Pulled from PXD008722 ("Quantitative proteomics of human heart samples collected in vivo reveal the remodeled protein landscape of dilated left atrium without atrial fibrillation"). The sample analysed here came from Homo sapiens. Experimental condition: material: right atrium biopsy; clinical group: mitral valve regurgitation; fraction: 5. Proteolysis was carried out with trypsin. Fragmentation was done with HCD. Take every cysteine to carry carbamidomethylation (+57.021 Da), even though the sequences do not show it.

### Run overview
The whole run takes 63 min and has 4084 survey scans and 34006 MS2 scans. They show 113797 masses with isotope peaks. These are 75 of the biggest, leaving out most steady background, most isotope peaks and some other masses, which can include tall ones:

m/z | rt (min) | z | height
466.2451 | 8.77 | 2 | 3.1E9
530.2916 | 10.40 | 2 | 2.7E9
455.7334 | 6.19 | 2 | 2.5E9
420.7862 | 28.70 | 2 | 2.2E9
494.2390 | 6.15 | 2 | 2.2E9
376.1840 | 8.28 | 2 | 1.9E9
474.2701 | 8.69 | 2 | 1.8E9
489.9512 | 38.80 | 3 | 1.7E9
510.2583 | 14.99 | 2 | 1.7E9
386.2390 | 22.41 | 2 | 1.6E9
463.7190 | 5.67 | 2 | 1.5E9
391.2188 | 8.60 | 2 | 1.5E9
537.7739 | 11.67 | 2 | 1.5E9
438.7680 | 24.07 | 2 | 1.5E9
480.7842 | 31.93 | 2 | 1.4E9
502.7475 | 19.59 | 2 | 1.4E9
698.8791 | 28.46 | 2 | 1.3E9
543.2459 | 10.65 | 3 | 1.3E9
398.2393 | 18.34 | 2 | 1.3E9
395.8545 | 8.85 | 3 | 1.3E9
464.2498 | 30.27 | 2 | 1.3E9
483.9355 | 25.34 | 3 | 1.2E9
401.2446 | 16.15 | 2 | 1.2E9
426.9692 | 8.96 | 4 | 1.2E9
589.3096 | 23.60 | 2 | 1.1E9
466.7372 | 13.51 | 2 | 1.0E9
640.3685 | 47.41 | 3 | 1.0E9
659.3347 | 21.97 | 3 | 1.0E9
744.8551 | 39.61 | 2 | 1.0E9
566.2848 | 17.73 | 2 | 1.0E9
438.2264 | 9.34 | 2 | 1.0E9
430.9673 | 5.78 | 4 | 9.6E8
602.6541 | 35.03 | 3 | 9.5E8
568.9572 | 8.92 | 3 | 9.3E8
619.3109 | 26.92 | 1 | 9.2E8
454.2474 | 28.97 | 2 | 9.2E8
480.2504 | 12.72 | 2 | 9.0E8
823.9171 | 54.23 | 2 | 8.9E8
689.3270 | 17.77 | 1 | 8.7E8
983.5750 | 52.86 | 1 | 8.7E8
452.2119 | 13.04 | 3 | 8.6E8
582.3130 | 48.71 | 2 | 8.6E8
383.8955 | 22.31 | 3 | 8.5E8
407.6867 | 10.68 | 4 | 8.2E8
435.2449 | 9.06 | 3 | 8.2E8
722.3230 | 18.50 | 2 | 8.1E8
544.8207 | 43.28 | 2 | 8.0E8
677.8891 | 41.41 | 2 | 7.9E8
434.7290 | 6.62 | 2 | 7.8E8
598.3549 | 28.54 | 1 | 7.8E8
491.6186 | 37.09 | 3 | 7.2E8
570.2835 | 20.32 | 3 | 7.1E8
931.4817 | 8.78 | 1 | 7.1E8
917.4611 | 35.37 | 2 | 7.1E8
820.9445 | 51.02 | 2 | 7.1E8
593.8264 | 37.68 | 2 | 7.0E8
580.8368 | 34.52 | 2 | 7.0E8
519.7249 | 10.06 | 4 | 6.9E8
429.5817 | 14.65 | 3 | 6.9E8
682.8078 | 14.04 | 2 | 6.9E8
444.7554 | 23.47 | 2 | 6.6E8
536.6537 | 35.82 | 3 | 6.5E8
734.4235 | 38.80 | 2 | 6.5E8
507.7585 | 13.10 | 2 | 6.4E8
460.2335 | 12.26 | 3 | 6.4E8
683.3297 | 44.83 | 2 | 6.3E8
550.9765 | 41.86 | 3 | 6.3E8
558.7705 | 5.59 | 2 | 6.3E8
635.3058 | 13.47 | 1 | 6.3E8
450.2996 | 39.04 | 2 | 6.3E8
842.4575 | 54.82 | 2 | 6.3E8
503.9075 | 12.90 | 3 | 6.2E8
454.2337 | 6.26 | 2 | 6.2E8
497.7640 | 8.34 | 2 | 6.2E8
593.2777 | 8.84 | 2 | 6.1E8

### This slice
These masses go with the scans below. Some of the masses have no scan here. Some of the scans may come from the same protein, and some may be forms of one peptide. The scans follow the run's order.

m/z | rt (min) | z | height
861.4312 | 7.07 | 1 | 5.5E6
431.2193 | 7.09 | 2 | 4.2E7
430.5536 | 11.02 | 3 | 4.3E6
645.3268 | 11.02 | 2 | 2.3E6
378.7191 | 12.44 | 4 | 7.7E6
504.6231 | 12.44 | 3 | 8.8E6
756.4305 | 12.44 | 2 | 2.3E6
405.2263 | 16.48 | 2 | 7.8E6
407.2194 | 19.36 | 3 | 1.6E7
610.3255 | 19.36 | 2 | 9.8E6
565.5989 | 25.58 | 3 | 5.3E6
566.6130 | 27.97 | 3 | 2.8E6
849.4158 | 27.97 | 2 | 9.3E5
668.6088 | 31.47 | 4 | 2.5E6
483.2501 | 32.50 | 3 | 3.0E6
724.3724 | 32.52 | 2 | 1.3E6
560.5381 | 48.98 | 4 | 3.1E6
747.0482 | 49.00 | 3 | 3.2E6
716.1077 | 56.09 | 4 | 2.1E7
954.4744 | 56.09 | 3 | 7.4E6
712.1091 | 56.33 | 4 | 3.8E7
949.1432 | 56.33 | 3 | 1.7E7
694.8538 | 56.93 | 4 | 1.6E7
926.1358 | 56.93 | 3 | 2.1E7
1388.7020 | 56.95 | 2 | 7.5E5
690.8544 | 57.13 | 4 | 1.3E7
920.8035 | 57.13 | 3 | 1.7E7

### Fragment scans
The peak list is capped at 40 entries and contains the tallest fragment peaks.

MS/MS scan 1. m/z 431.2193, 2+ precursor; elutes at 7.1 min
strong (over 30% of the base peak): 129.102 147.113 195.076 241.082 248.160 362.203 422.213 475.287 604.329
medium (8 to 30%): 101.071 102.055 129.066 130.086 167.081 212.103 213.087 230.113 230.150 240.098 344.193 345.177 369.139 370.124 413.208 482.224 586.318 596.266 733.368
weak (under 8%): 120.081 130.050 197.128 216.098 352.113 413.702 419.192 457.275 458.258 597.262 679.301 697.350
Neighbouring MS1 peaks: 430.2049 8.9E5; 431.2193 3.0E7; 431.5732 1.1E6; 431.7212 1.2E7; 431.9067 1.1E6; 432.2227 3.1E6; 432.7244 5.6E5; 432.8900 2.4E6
Ranking:
* QEELNTK, 0.99
Peak labels:
* 147.113 = y1
* 248.160 = y2
* 362.203 = y3
* 475.287 = y4
* 604.329 = y5
* 733.368 = y6
* 129.102 = y1-H2O
* 130.086 = y1-NH3
* 230.150 = y2-H2O
* 344.193 = y3-H2O
* 345.177 = y3-NH3
* 457.275 = y4-H2O
* 458.258 = y4-NH3
* 586.318 = y5-H2O
* 240.098 = b2-H2O
* 241.082 = b2-NH3
* 369.139 = b3-H2O
* 370.124 = b3-NH3
* 482.224 = b4-H2O
* 596.266 = b5-H2O
* 101.071 = a1
* 230.113 = a2
* 422.213 = precursor-H2O^2
* 216.098 = int(NT)
* 102.055 = imm(E)

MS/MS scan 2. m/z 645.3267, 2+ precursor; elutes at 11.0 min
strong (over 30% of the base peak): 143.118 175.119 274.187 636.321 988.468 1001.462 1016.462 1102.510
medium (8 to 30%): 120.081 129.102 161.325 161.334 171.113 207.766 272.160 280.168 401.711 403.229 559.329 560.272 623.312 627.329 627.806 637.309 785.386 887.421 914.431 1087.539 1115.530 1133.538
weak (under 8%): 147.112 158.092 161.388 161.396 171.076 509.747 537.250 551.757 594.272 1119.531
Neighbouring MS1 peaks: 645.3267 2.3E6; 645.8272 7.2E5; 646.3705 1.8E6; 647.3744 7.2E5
Ranking:
* GITSENEREVR, 0.99
Peak labels:
* 175.119 = y1
* 274.187 = y2
* 403.229 = y3
* 559.329 = y4
* 401.711 = y6^2
* 509.747 = y8^2
* 1119.531 = y9
* 560.272 = y9^2
* 171.113 = b2
* 272.160 = b3
* 887.421 = b8
* 1016.462 = b9
* 1115.530 = b10
* 158.092 = y1-NH3
* 785.386 = y6-NH3
* 914.431 = y7-NH3
* 1001.462 = y8-NH3
* 1102.510 = y9-NH3
* 551.757 = y9-NH3^2
* 143.118 = a2
* 988.468 = a9
* 1087.539 = a10
* 636.321 = precursor-H2O^2

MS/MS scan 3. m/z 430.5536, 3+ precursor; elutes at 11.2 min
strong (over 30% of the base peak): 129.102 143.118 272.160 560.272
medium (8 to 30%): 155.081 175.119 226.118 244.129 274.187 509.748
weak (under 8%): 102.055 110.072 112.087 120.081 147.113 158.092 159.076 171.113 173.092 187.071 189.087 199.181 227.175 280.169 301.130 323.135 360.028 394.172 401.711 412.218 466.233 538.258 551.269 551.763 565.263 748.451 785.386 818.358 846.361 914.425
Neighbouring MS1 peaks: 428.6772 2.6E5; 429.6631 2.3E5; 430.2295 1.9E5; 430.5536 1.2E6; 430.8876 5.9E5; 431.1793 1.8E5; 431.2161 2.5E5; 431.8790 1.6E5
The same neutral mass as scan 2, in a different charge state and at about the same time. The peaks in common include scan 2's b2, b3, y1, y2, y6^2, y8^2 and y9^2.
Ranking:
* GITSENEREVR, 0.99
Peak labels:
* 175.119 = y1
* 274.187 = y2
* 280.169 = y4^2
* 401.711 = y6^2
* 466.233 = y7^2
* 509.748 = y8^2
* 560.272 = y9^2
* 171.113 = b2
* 272.160 = b3
* 158.092 = y1-NH3
* 785.386 = y6-NH3
* 914.425 = y7-NH3
* 551.269 = y9-H2O^2
* 551.763 = y9-NH3^2
* 143.118 = a2
* 189.087 = int(TS)
* 102.055 = imm(E)
* 112.087 = imm(R-NH3)

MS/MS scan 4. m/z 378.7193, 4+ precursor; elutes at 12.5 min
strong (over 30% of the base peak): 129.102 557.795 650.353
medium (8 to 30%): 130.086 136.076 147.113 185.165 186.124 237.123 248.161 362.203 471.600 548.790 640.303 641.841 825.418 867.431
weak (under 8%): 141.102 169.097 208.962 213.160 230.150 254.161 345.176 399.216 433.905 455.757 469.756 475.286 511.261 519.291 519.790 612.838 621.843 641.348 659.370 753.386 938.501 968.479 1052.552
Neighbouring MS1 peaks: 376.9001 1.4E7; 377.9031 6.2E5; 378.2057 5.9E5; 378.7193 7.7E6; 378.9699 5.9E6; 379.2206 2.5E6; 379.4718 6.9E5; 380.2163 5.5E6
Against scan 1, this peptide measures about 650.42 Da heavier. The peaks in common include scan 1's y1, y2, y3 and y4.
Ranking:
* VLGKPRQEELNTK, 0.99
Peak labels:
* 147.113 = y1
* 248.161 = y2
* 362.203 = y3
* 475.286 = y4
* 557.795 = y9^2
* 621.843 = y10^2
* 650.353 = y11^2
* 433.905 = y11^3
* 471.600 = y12^3
* 213.160 = b2
* 519.291 = b9^2
* 129.102 = y1-H2O
* 130.086 = y1-NH3
* 230.150 = y2-H2O
* 345.176 = y3-NH3
* 548.790 = y9-H2O^2
* 612.838 = y10-H2O^2
* 641.348 = y11-H2O^2
* 641.841 = y11-NH3^2
* 185.165 = a2
* 186.124 = int(GK)
* 254.161 = int(PR)
* 511.261 = int(PRQE)
* 640.303 = int(PRQEE)
* 753.386 = int(PRQEEL)
* 519.790 = b9^2 13C

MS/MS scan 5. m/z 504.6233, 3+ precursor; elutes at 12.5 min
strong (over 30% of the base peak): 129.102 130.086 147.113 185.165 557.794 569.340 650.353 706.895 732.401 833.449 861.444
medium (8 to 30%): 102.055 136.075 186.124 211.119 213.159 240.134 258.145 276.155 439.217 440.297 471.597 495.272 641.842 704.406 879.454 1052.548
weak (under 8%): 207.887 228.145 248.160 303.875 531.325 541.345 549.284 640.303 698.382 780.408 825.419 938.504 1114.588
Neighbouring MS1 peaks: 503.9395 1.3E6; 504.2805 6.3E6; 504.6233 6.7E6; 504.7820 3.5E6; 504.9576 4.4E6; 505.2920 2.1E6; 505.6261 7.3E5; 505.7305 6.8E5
Same neutral mass as scan 4, in a different charge state and at about the same time. The peaks in common include that scan's b2, y1, y2, y9^2, y11^2 and y12^3.
Ranking:
* VLGKPRQEELNTK, 0.99
Peak labels:
* 147.113 = y1
* 248.160 = y2
* 1114.588 = y9
* 557.794 = y9^2
* 650.353 = y11^2
* 706.895 = y12^2
* 471.597 = y12^3
* 213.159 = b2
* 129.102 = y1-H2O
* 130.086 = y1-NH3
* 549.284 = y9-NH3^2
* 641.842 = y11-NH3^2
* 698.382 = y12-NH3^2
* 185.165 = a2
* 186.124 = int(GK)
* 640.303 = int(PRQEE)
* 102.055 = imm(E)
Probable co-eluting peptide: ARIVEYEK (2+), giving b2 228.145, y2 276.155, y3 439.217, b4 440.297, b5 569.340, b6 732.401, y6 780.408, b7 861.444

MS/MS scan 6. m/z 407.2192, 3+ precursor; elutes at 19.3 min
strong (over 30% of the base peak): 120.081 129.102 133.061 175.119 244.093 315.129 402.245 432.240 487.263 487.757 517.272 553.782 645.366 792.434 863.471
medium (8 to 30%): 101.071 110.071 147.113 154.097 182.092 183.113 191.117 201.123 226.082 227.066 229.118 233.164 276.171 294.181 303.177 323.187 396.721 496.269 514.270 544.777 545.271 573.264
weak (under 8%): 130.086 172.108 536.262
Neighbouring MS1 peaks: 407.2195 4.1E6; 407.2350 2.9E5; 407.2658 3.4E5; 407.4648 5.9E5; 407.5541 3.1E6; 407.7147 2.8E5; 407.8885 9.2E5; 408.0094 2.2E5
Ranking:
* LDQAFKDVQR, 0.99
Peak labels:
* 175.119 = y1
* 303.177 = y2
* 402.245 = y3
* 517.272 = y4
* 645.366 = y5
* 323.187 = y5^2
* 792.434 = y6
* 396.721 = y6^2
* 863.471 = y7
* 432.240 = y7^2
* 496.269 = y8^2
* 553.782 = y9^2
* 229.118 = b2
* 487.263 = y8-H2O^2
* 487.757 = y8-NH3^2
* 544.777 = y9-H2O^2
* 545.271 = y9-NH3^2
* 201.123 = a2
* 244.093 = int(DQ)
* 276.171 = int(FK)
* 315.129 = int(DQA)
* 101.071 = imm(Q)
* 120.081 = imm(F)

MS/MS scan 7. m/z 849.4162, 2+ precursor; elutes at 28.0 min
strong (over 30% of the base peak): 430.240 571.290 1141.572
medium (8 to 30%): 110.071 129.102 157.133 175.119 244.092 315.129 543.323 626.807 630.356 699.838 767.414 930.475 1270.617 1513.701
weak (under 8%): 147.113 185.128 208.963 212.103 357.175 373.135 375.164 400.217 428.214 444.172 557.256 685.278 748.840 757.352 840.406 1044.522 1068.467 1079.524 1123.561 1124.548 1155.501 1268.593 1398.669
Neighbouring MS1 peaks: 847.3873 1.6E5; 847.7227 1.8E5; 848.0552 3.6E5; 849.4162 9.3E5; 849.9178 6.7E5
Ranking:
* ALN(deam)GAEPNYHSLPSAR, 0.99
Peak labels:
* 175.119 = y1
* 430.240 = y4
* 543.323 = y5
* 630.356 = y6
* 767.414 = y7
* 930.475 = y8
* 1044.522 = y9
* 1141.572 = y10
* 571.290 = y10^2
* 1270.617 = y11
* 1398.669 = y13
* 699.838 = y13^2
* 1513.701 = y14
* 757.352 = y14^2
* 185.128 = b2
* 357.175 = b4
* 428.214 = b5
* 557.256 = b6
* 1068.467 = b10
* 1155.501 = b11
* 1268.593 = b12
* 1123.561 = y10-H2O
* 1124.548 = y10-NH3
* 626.807 = y11-H2O^2
* 748.840 = y14-NH3^2
* 157.133 = a2
* 400.217 = a5
* 840.406 = precursor-H2O^2
* 212.103 = int(PN)
* 244.092 = int(N(deam)GA)
* 373.135 = int(N(deam)GAE)
* 375.164 = int(PNY)
* 110.071 = imm(H)

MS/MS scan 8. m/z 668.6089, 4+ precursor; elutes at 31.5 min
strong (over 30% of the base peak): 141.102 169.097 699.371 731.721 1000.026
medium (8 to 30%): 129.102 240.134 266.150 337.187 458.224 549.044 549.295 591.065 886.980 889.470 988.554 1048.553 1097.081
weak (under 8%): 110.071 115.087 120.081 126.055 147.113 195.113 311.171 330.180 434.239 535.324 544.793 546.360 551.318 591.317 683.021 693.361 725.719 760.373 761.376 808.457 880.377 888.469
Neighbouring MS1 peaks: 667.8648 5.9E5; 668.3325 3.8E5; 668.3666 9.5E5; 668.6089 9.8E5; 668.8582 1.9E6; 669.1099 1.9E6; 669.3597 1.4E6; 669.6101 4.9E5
Ranking:
* AAPAPAPPPEPERPKEVEFDASKIK, 0.90
Peak labels:
* 147.113 = y1
* 546.360 = y5
* 808.457 = y7
* 886.980 = y15^2
* 1000.026 = y17^2
* 1048.553 = y18^2
* 699.371 = y18^3
* 1097.081 = y19^2
* 731.721 = y19^3
* 240.134 = b3
* 311.171 = b4
* 129.102 = y1-H2O
* 115.087 = a2
* 141.102 = int(AP-CO)
* 169.097 = int(AP)
* 195.113 = int(PP)
* 266.150 = int(PAP)
* 337.187 = int(APAP)
* 434.239 = int(PAPAP)
* 120.081 = imm(F)

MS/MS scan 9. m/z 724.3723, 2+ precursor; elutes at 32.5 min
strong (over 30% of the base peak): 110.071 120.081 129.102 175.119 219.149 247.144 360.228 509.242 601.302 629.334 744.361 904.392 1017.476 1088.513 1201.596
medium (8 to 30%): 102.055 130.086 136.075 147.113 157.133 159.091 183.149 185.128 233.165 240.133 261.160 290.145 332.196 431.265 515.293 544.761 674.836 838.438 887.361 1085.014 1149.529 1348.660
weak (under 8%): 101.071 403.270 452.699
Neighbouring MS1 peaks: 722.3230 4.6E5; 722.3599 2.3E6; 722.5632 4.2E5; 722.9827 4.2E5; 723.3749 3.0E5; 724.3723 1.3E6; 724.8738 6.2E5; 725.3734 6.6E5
Ranking:
* VFLALCDNPKDR, 0.99
Peak labels:
* 175.119 = y1
* 290.145 = y2
* 515.293 = y4
* 629.334 = y5
* 744.361 = y6
* 904.392 = y7
* 452.699 = y7^2
* 1017.476 = y8
* 509.242 = y8^2
* 1088.513 = y9
* 544.761 = y9^2
* 1201.596 = y10
* 601.302 = y10^2
* 1348.660 = y11
* 674.836 = y11^2
* 247.144 = b2
* 360.228 = b3
* 431.265 = b4
* 887.361 = y7-NH3
* 219.149 = a2
* 403.270 = a4
* 157.133 = int(LA-CO)
* 185.128 = int(LA)
* 233.165 = int(FL-CO)
* 261.160 = int(FL)
* 332.196 = int(FLA)
* 120.081 = imm(F)

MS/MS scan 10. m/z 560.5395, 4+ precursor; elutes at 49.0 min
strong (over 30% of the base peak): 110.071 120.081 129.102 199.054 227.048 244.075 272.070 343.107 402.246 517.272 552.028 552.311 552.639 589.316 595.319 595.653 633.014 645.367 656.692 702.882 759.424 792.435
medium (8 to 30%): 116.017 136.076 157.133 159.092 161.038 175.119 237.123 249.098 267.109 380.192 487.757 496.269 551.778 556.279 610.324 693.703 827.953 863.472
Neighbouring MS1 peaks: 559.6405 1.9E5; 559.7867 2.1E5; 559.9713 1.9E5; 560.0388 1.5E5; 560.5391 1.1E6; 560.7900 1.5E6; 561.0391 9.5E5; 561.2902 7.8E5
Compared with scan 6, this peptide measures about 1019.49 Da heavier. Recurring here: scan 6's y1, y3, y4, y5, y6, y7 and y8^2.
Ranking:
* CQ(-nh3)ALEHLGKLDQAFKDVQR, 0.90
Peak labels:
* 175.119 = y1
* 402.246 = y3
* 517.272 = y4
* 645.367 = y5
* 792.435 = y6
* 863.472 = y7
* 496.269 = y8^2
* 610.324 = y10^2
* 702.882 = y12^2
* 759.424 = y13^2
* 827.953 = y14^2
* 595.319 = y15^3
* 633.014 = y16^3
* 656.692 = y17^3
* 693.703 = y18^3
* 272.070 = b2
* 343.107 = b3
* 487.757 = y8-NH3^2
* 244.075 = a2
* 556.279 = precursor-NH3^4
* 249.098 = int(EH-H2O)
* 267.109 = int(EH)
* 380.192 = int(LEH)
* 110.071 = imm(H)
* 120.081 = imm(F)
* 595.653 = y15^3 13C

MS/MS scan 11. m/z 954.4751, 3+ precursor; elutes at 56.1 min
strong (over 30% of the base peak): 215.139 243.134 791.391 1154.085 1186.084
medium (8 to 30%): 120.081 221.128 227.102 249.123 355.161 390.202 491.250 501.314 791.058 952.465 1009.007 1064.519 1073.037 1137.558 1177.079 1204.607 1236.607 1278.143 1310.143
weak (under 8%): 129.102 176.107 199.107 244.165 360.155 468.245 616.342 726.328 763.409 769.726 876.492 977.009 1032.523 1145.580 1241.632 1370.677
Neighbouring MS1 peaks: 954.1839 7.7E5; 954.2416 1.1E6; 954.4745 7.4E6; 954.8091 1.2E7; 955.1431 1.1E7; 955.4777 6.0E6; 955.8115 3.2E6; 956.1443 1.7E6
Ranking:
* IEFTPEQIEEFKEAFM(ox)LFDRTPK, 0.99
Peak labels:
* 244.165 = y2
* 501.314 = y4
* 616.342 = y5
* 763.409 = y6
* 876.492 = y7
* 1241.632 = y10
* 1370.677 = y11
* 952.465 = y15^2
* 1009.007 = y16^2
* 1073.037 = y17^2
* 1137.558 = y18^2
* 1186.084 = y19^2
* 1236.607 = y20^2
* 1310.143 = y21^2
* 243.134 = b2
* 390.202 = b3
* 491.250 = b4
* 129.102 = y1-H2O
* 977.009 = y16-CH4SO^2
* 1064.519 = y17-NH3^2
* 1154.085 = y19-CH4SO^2
* 1177.079 = y19-H2O^2
* 1204.607 = y20-CH4SO^2
* 1278.143 = y21-CH4SO^2
* 215.139 = a2
* 199.107 = int(TP)
* 221.128 = int(FT-CO)
* 227.102 = int(PE)
* 249.123 = int(FT)
* 355.161 = int(PEQ)
* 468.245 = int(PEQI)
* 726.328 = int(PEQIEE)
* 120.081 = imm(F)

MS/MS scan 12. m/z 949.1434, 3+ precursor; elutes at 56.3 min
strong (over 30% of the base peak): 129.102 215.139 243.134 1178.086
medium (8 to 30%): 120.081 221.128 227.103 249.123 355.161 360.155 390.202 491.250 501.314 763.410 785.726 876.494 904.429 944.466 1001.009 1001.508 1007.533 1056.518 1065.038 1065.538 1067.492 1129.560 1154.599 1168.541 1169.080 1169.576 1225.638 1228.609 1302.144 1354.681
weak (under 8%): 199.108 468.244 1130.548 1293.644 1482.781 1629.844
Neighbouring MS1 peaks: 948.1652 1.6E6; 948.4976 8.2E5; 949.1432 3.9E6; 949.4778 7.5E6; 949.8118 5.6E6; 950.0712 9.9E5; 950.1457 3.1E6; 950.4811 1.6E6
Against scan 11, this peptide measures about 16.00 Da lighter. Shared peaks include scan 11's b2, b3, b4, y4, y6 and y7. Shifted by that mass, divided by the ion's charge: that scan's y10 to 1225.638, y11 to 1354.681, y15^2 to 944.466, y16^2 to 1001.009, y17^2 to 1065.038.
Ranking:
* IEFTPEQIEEFKEAFMLFDRTPK, 0.99
Peak labels:
* 501.314 = y4
* 763.410 = y6
* 876.494 = y7
* 1007.533 = y8
* 1154.599 = y9
* 1225.638 = y10
* 1354.681 = y11
* 1482.781 = y12
* 1629.844 = y13
* 944.466 = y15^2
* 1001.009 = y16^2
* 1065.038 = y17^2
* 1129.560 = y18^2
* 1178.086 = y19^2
* 1228.609 = y20^2
* 1302.144 = y21^2
* 243.134 = b2
* 390.202 = b3
* 491.250 = b4
* 129.102 = y1-H2O
* 1056.518 = y17-NH3^2
* 1169.080 = y19-H2O^2
* 1169.576 = y19-NH3^2
* 215.139 = a2
* 199.108 = int(TP)
* 221.128 = int(FT-CO)
* 227.103 = int(PE)
* 249.123 = int(FT)
* 355.161 = int(PEQ)
* 468.244 = int(PEQI)
* 120.081 = imm(F)
* 1001.508 = y16^2 13C
* 1065.538 = y17^2 13C

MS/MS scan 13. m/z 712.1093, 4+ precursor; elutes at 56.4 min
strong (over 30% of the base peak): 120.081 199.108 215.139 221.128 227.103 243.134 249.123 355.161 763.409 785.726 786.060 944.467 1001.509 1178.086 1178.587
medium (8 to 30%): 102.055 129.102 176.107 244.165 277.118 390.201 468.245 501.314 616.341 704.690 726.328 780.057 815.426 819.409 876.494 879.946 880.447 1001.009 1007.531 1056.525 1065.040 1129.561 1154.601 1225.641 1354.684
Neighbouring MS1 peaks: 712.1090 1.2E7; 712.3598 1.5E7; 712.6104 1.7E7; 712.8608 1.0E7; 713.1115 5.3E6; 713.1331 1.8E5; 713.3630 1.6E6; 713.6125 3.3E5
Same neutral mass as scan 12, in a different charge state and at about the same time. Shared peaks include scan 12's y9, y10, y11, y15^2, y16^2, y17^2, y18^2 and y19^2.
Ranking:
* IEFTPEQIEEFKEAFMLFDRTPK, 0.99
Peak labels:
* 244.165 = y2
* 501.314 = y4
* 616.341 = y5
* 763.409 = y6
* 876.494 = y7
* 1007.531 = y8
* 1154.601 = y9
* 1225.641 = y10
* 1354.684 = y11
* 815.426 = y13^2
* 879.946 = y14^2
* 944.467 = y15^2
* 1001.009 = y16^2
* 1065.040 = y17^2
* 1129.561 = y18^2
* 1178.086 = y19^2
* 785.726 = y19^3
* 819.409 = y20^3
* 243.134 = b2
* 390.201 = b3
* 129.102 = y1-H2O
* 1056.525 = y17-NH3^2
* 215.139 = a2
* 199.108 = int(TP)
* 221.128 = int(FT-CO)
* 227.103 = int(PE)
* 249.123 = int(FT)
* 277.118 = int(EF)
* 355.161 = int(PEQ)
* 468.245 = int(PEQI)
* 726.328 = int(PEQIEE)
* 102.055 = imm(E)
* 120.081 = imm(F)
* 786.060 = y19^3 13C
* 880.447 = y14^2 13C
* 1001.509 = y16^2 13C
* 1178.587 = y19^2 13C

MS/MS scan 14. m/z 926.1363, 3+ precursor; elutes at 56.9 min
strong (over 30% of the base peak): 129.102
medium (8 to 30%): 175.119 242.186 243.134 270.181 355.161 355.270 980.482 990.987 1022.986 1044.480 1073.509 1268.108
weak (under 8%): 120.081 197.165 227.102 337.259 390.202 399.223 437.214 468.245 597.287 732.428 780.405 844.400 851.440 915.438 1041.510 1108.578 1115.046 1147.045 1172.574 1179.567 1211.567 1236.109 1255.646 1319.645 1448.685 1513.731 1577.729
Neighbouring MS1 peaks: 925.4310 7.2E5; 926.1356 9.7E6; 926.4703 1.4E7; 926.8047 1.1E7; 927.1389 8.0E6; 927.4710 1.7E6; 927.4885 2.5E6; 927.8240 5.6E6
Ranking:
* IKIEFTPEQIEEFKEAFM(ox)LFDR, 0.99
Peak labels:
* 175.119 = y1
* 437.214 = y3
* 844.400 = y6
* 915.438 = y7
* 1044.480 = y8
* 1172.574 = y9
* 1319.645 = y10
* 1448.685 = y11
* 1577.729 = y12
* 1022.986 = y16^2
* 1073.509 = y17^2
* 1147.045 = y18^2
* 1211.567 = y19^2
* 1268.108 = y20^2
* 242.186 = b2
* 355.270 = b3
* 732.428 = b6
* 780.405 = y6-CH4SO
* 851.440 = y7-CH4SO
* 980.482 = y8-CH4SO
* 1108.578 = y9-CH4SO
* 1255.646 = y10-CH4SO
* 1513.731 = y12-CH4SO
* 990.987 = y16-CH4SO^2
* 1041.510 = y17-CH4SO^2
* 1115.046 = y18-CH4SO^2
* 1179.567 = y19-CH4SO^2
* 1236.109 = y20-CH4SO^2
* 337.259 = b3-H2O
* 227.102 = int(PE)
* 243.134 = int(IE)
* 355.161 = int(PEQ)
* 390.202 = int(IEF)
* 468.245 = int(PEQI)
* 597.287 = int(PEQIE)
* 120.081 = imm(F)

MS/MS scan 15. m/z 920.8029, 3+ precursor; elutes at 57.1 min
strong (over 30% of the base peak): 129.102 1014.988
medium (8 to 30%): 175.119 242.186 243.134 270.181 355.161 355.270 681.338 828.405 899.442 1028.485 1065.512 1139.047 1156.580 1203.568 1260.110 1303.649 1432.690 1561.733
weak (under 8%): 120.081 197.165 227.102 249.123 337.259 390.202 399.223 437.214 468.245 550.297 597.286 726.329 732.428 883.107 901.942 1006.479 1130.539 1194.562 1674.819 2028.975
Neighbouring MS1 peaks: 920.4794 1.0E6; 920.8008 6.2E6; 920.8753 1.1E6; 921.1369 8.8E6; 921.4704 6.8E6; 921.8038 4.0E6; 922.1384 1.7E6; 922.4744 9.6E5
Relative to scan 14, this peptide measures about 16.00 Da lighter. Recurring here: scan 14's b2, b3, b6, y1 and y3. Moved by the same mass: scan 14's y6 to 828.405, y7 to 899.442, y8 to 1028.485, y9 to 1156.580, y10 to 1303.649.
Ranking:
* IKIEFTPEQIEEFKEAFMLFDR, 0.99
Peak labels:
* 175.119 = y1
* 437.214 = y3
* 550.297 = y4
* 681.338 = y5
* 828.405 = y6
* 899.442 = y7
* 1028.485 = y8
* 1156.580 = y9
* 1303.649 = y10
* 1432.690 = y11
* 1561.733 = y12
* 1674.819 = y13
* 901.942 = y14^2
* 2028.975 = y16
* 1014.988 = y16^2
* 1065.512 = y17^2
* 1139.047 = y18^2
* 1203.568 = y19^2
* 1260.110 = y20^2
* 883.107 = y21^3
* 242.186 = b2
* 355.270 = b3
* 732.428 = b6
* 1006.479 = y16-NH3^2
* 1130.539 = y18-NH3^2
* 1194.562 = y19-H2O^2
* 337.259 = b3-H2O
* 227.102 = int(PE)
* 243.134 = int(IE)
* 249.123 = int(FT)
* 355.161 = int(PEQ)
* 390.202 = int(IEF)
* 468.245 = int(PEQI)
* 597.286 = int(PEQIE)
* 726.329 = int(PEQIEE)
* 120.081 = imm(F)

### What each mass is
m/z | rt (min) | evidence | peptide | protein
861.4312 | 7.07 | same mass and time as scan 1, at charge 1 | QEELNTK | MYL3
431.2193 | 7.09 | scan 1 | QEELNTK | MYL3
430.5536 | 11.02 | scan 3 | GITSENEREVR | WFS1
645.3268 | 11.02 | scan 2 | GITSENEREVR | WFS1
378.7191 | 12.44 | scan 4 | VLGKPRQEELNTK | MYL3
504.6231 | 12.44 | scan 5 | VLGKPRQEELNTK | MYL3
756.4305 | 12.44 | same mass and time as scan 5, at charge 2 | VLGKPRQEELNTK | MYL3
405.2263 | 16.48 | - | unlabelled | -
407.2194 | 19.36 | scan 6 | LDQAFKDVQR | UNC45B
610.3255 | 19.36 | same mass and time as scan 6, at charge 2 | LDQAFKDVQR | UNC45B
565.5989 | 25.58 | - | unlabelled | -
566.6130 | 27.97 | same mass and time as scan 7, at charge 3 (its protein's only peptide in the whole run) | ALN(deam)GAEPNYHSLPSAR | LAMTOR1 (rests on one peptide)
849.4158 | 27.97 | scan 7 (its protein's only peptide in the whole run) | ALN(deam)GAEPNYHSLPSAR | LAMTOR1 (rests on one peptide)
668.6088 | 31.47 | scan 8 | AAPAPAPPPEPERPKEVEFDASKIK | MYL3
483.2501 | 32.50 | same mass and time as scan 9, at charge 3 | VFLALCDNPKDR | UNC45B
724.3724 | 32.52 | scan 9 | VFLALCDNPKDR | UNC45B
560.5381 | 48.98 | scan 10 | CQ(-nh3)ALEHLGKLDQAFKDVQR | UNC45B
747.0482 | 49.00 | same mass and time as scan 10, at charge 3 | CQ(-nh3)ALEHLGKLDQAFKDVQR | UNC45B
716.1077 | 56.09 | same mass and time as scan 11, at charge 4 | IEFTPEQIEEFKEAFM(ox)LFDRTPK | MYL3
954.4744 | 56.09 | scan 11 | IEFTPEQIEEFKEAFM(ox)LFDRTPK | MYL3
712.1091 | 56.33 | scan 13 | IEFTPEQIEEFKEAFMLFDRTPK | MYL3
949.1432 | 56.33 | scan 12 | IEFTPEQIEEFKEAFMLFDRTPK | MYL3
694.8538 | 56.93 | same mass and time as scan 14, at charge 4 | IKIEFTPEQIEEFKEAFM(ox)LFDR | MYL3
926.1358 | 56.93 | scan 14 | IKIEFTPEQIEEFKEAFM(ox)LFDR | MYL3
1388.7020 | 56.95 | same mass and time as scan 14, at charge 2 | IKIEFTPEQIEEFKEAFM(ox)LFDR | MYL3
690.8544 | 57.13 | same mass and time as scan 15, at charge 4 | IKIEFTPEQIEEFKEAFMLFDR | MYL3
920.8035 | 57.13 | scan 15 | IKIEFTPEQIEEFKEAFMLFDR | MYL3

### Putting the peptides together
- Scans 1, 4, 5, 8, 11, 12, 13, 14 and 15: 5 peptides of Myosin light chain 3 (MYL3, P08590). These scans cover residues 19-66 and 95-107 of its 195 residues.
- Scans 6, 9 and 10: 3 peptides of Protein unc-45 homolog B (UNC45B, Q8IWX7). These scans cover residues 84-102 and 656-667 of its 931 residues.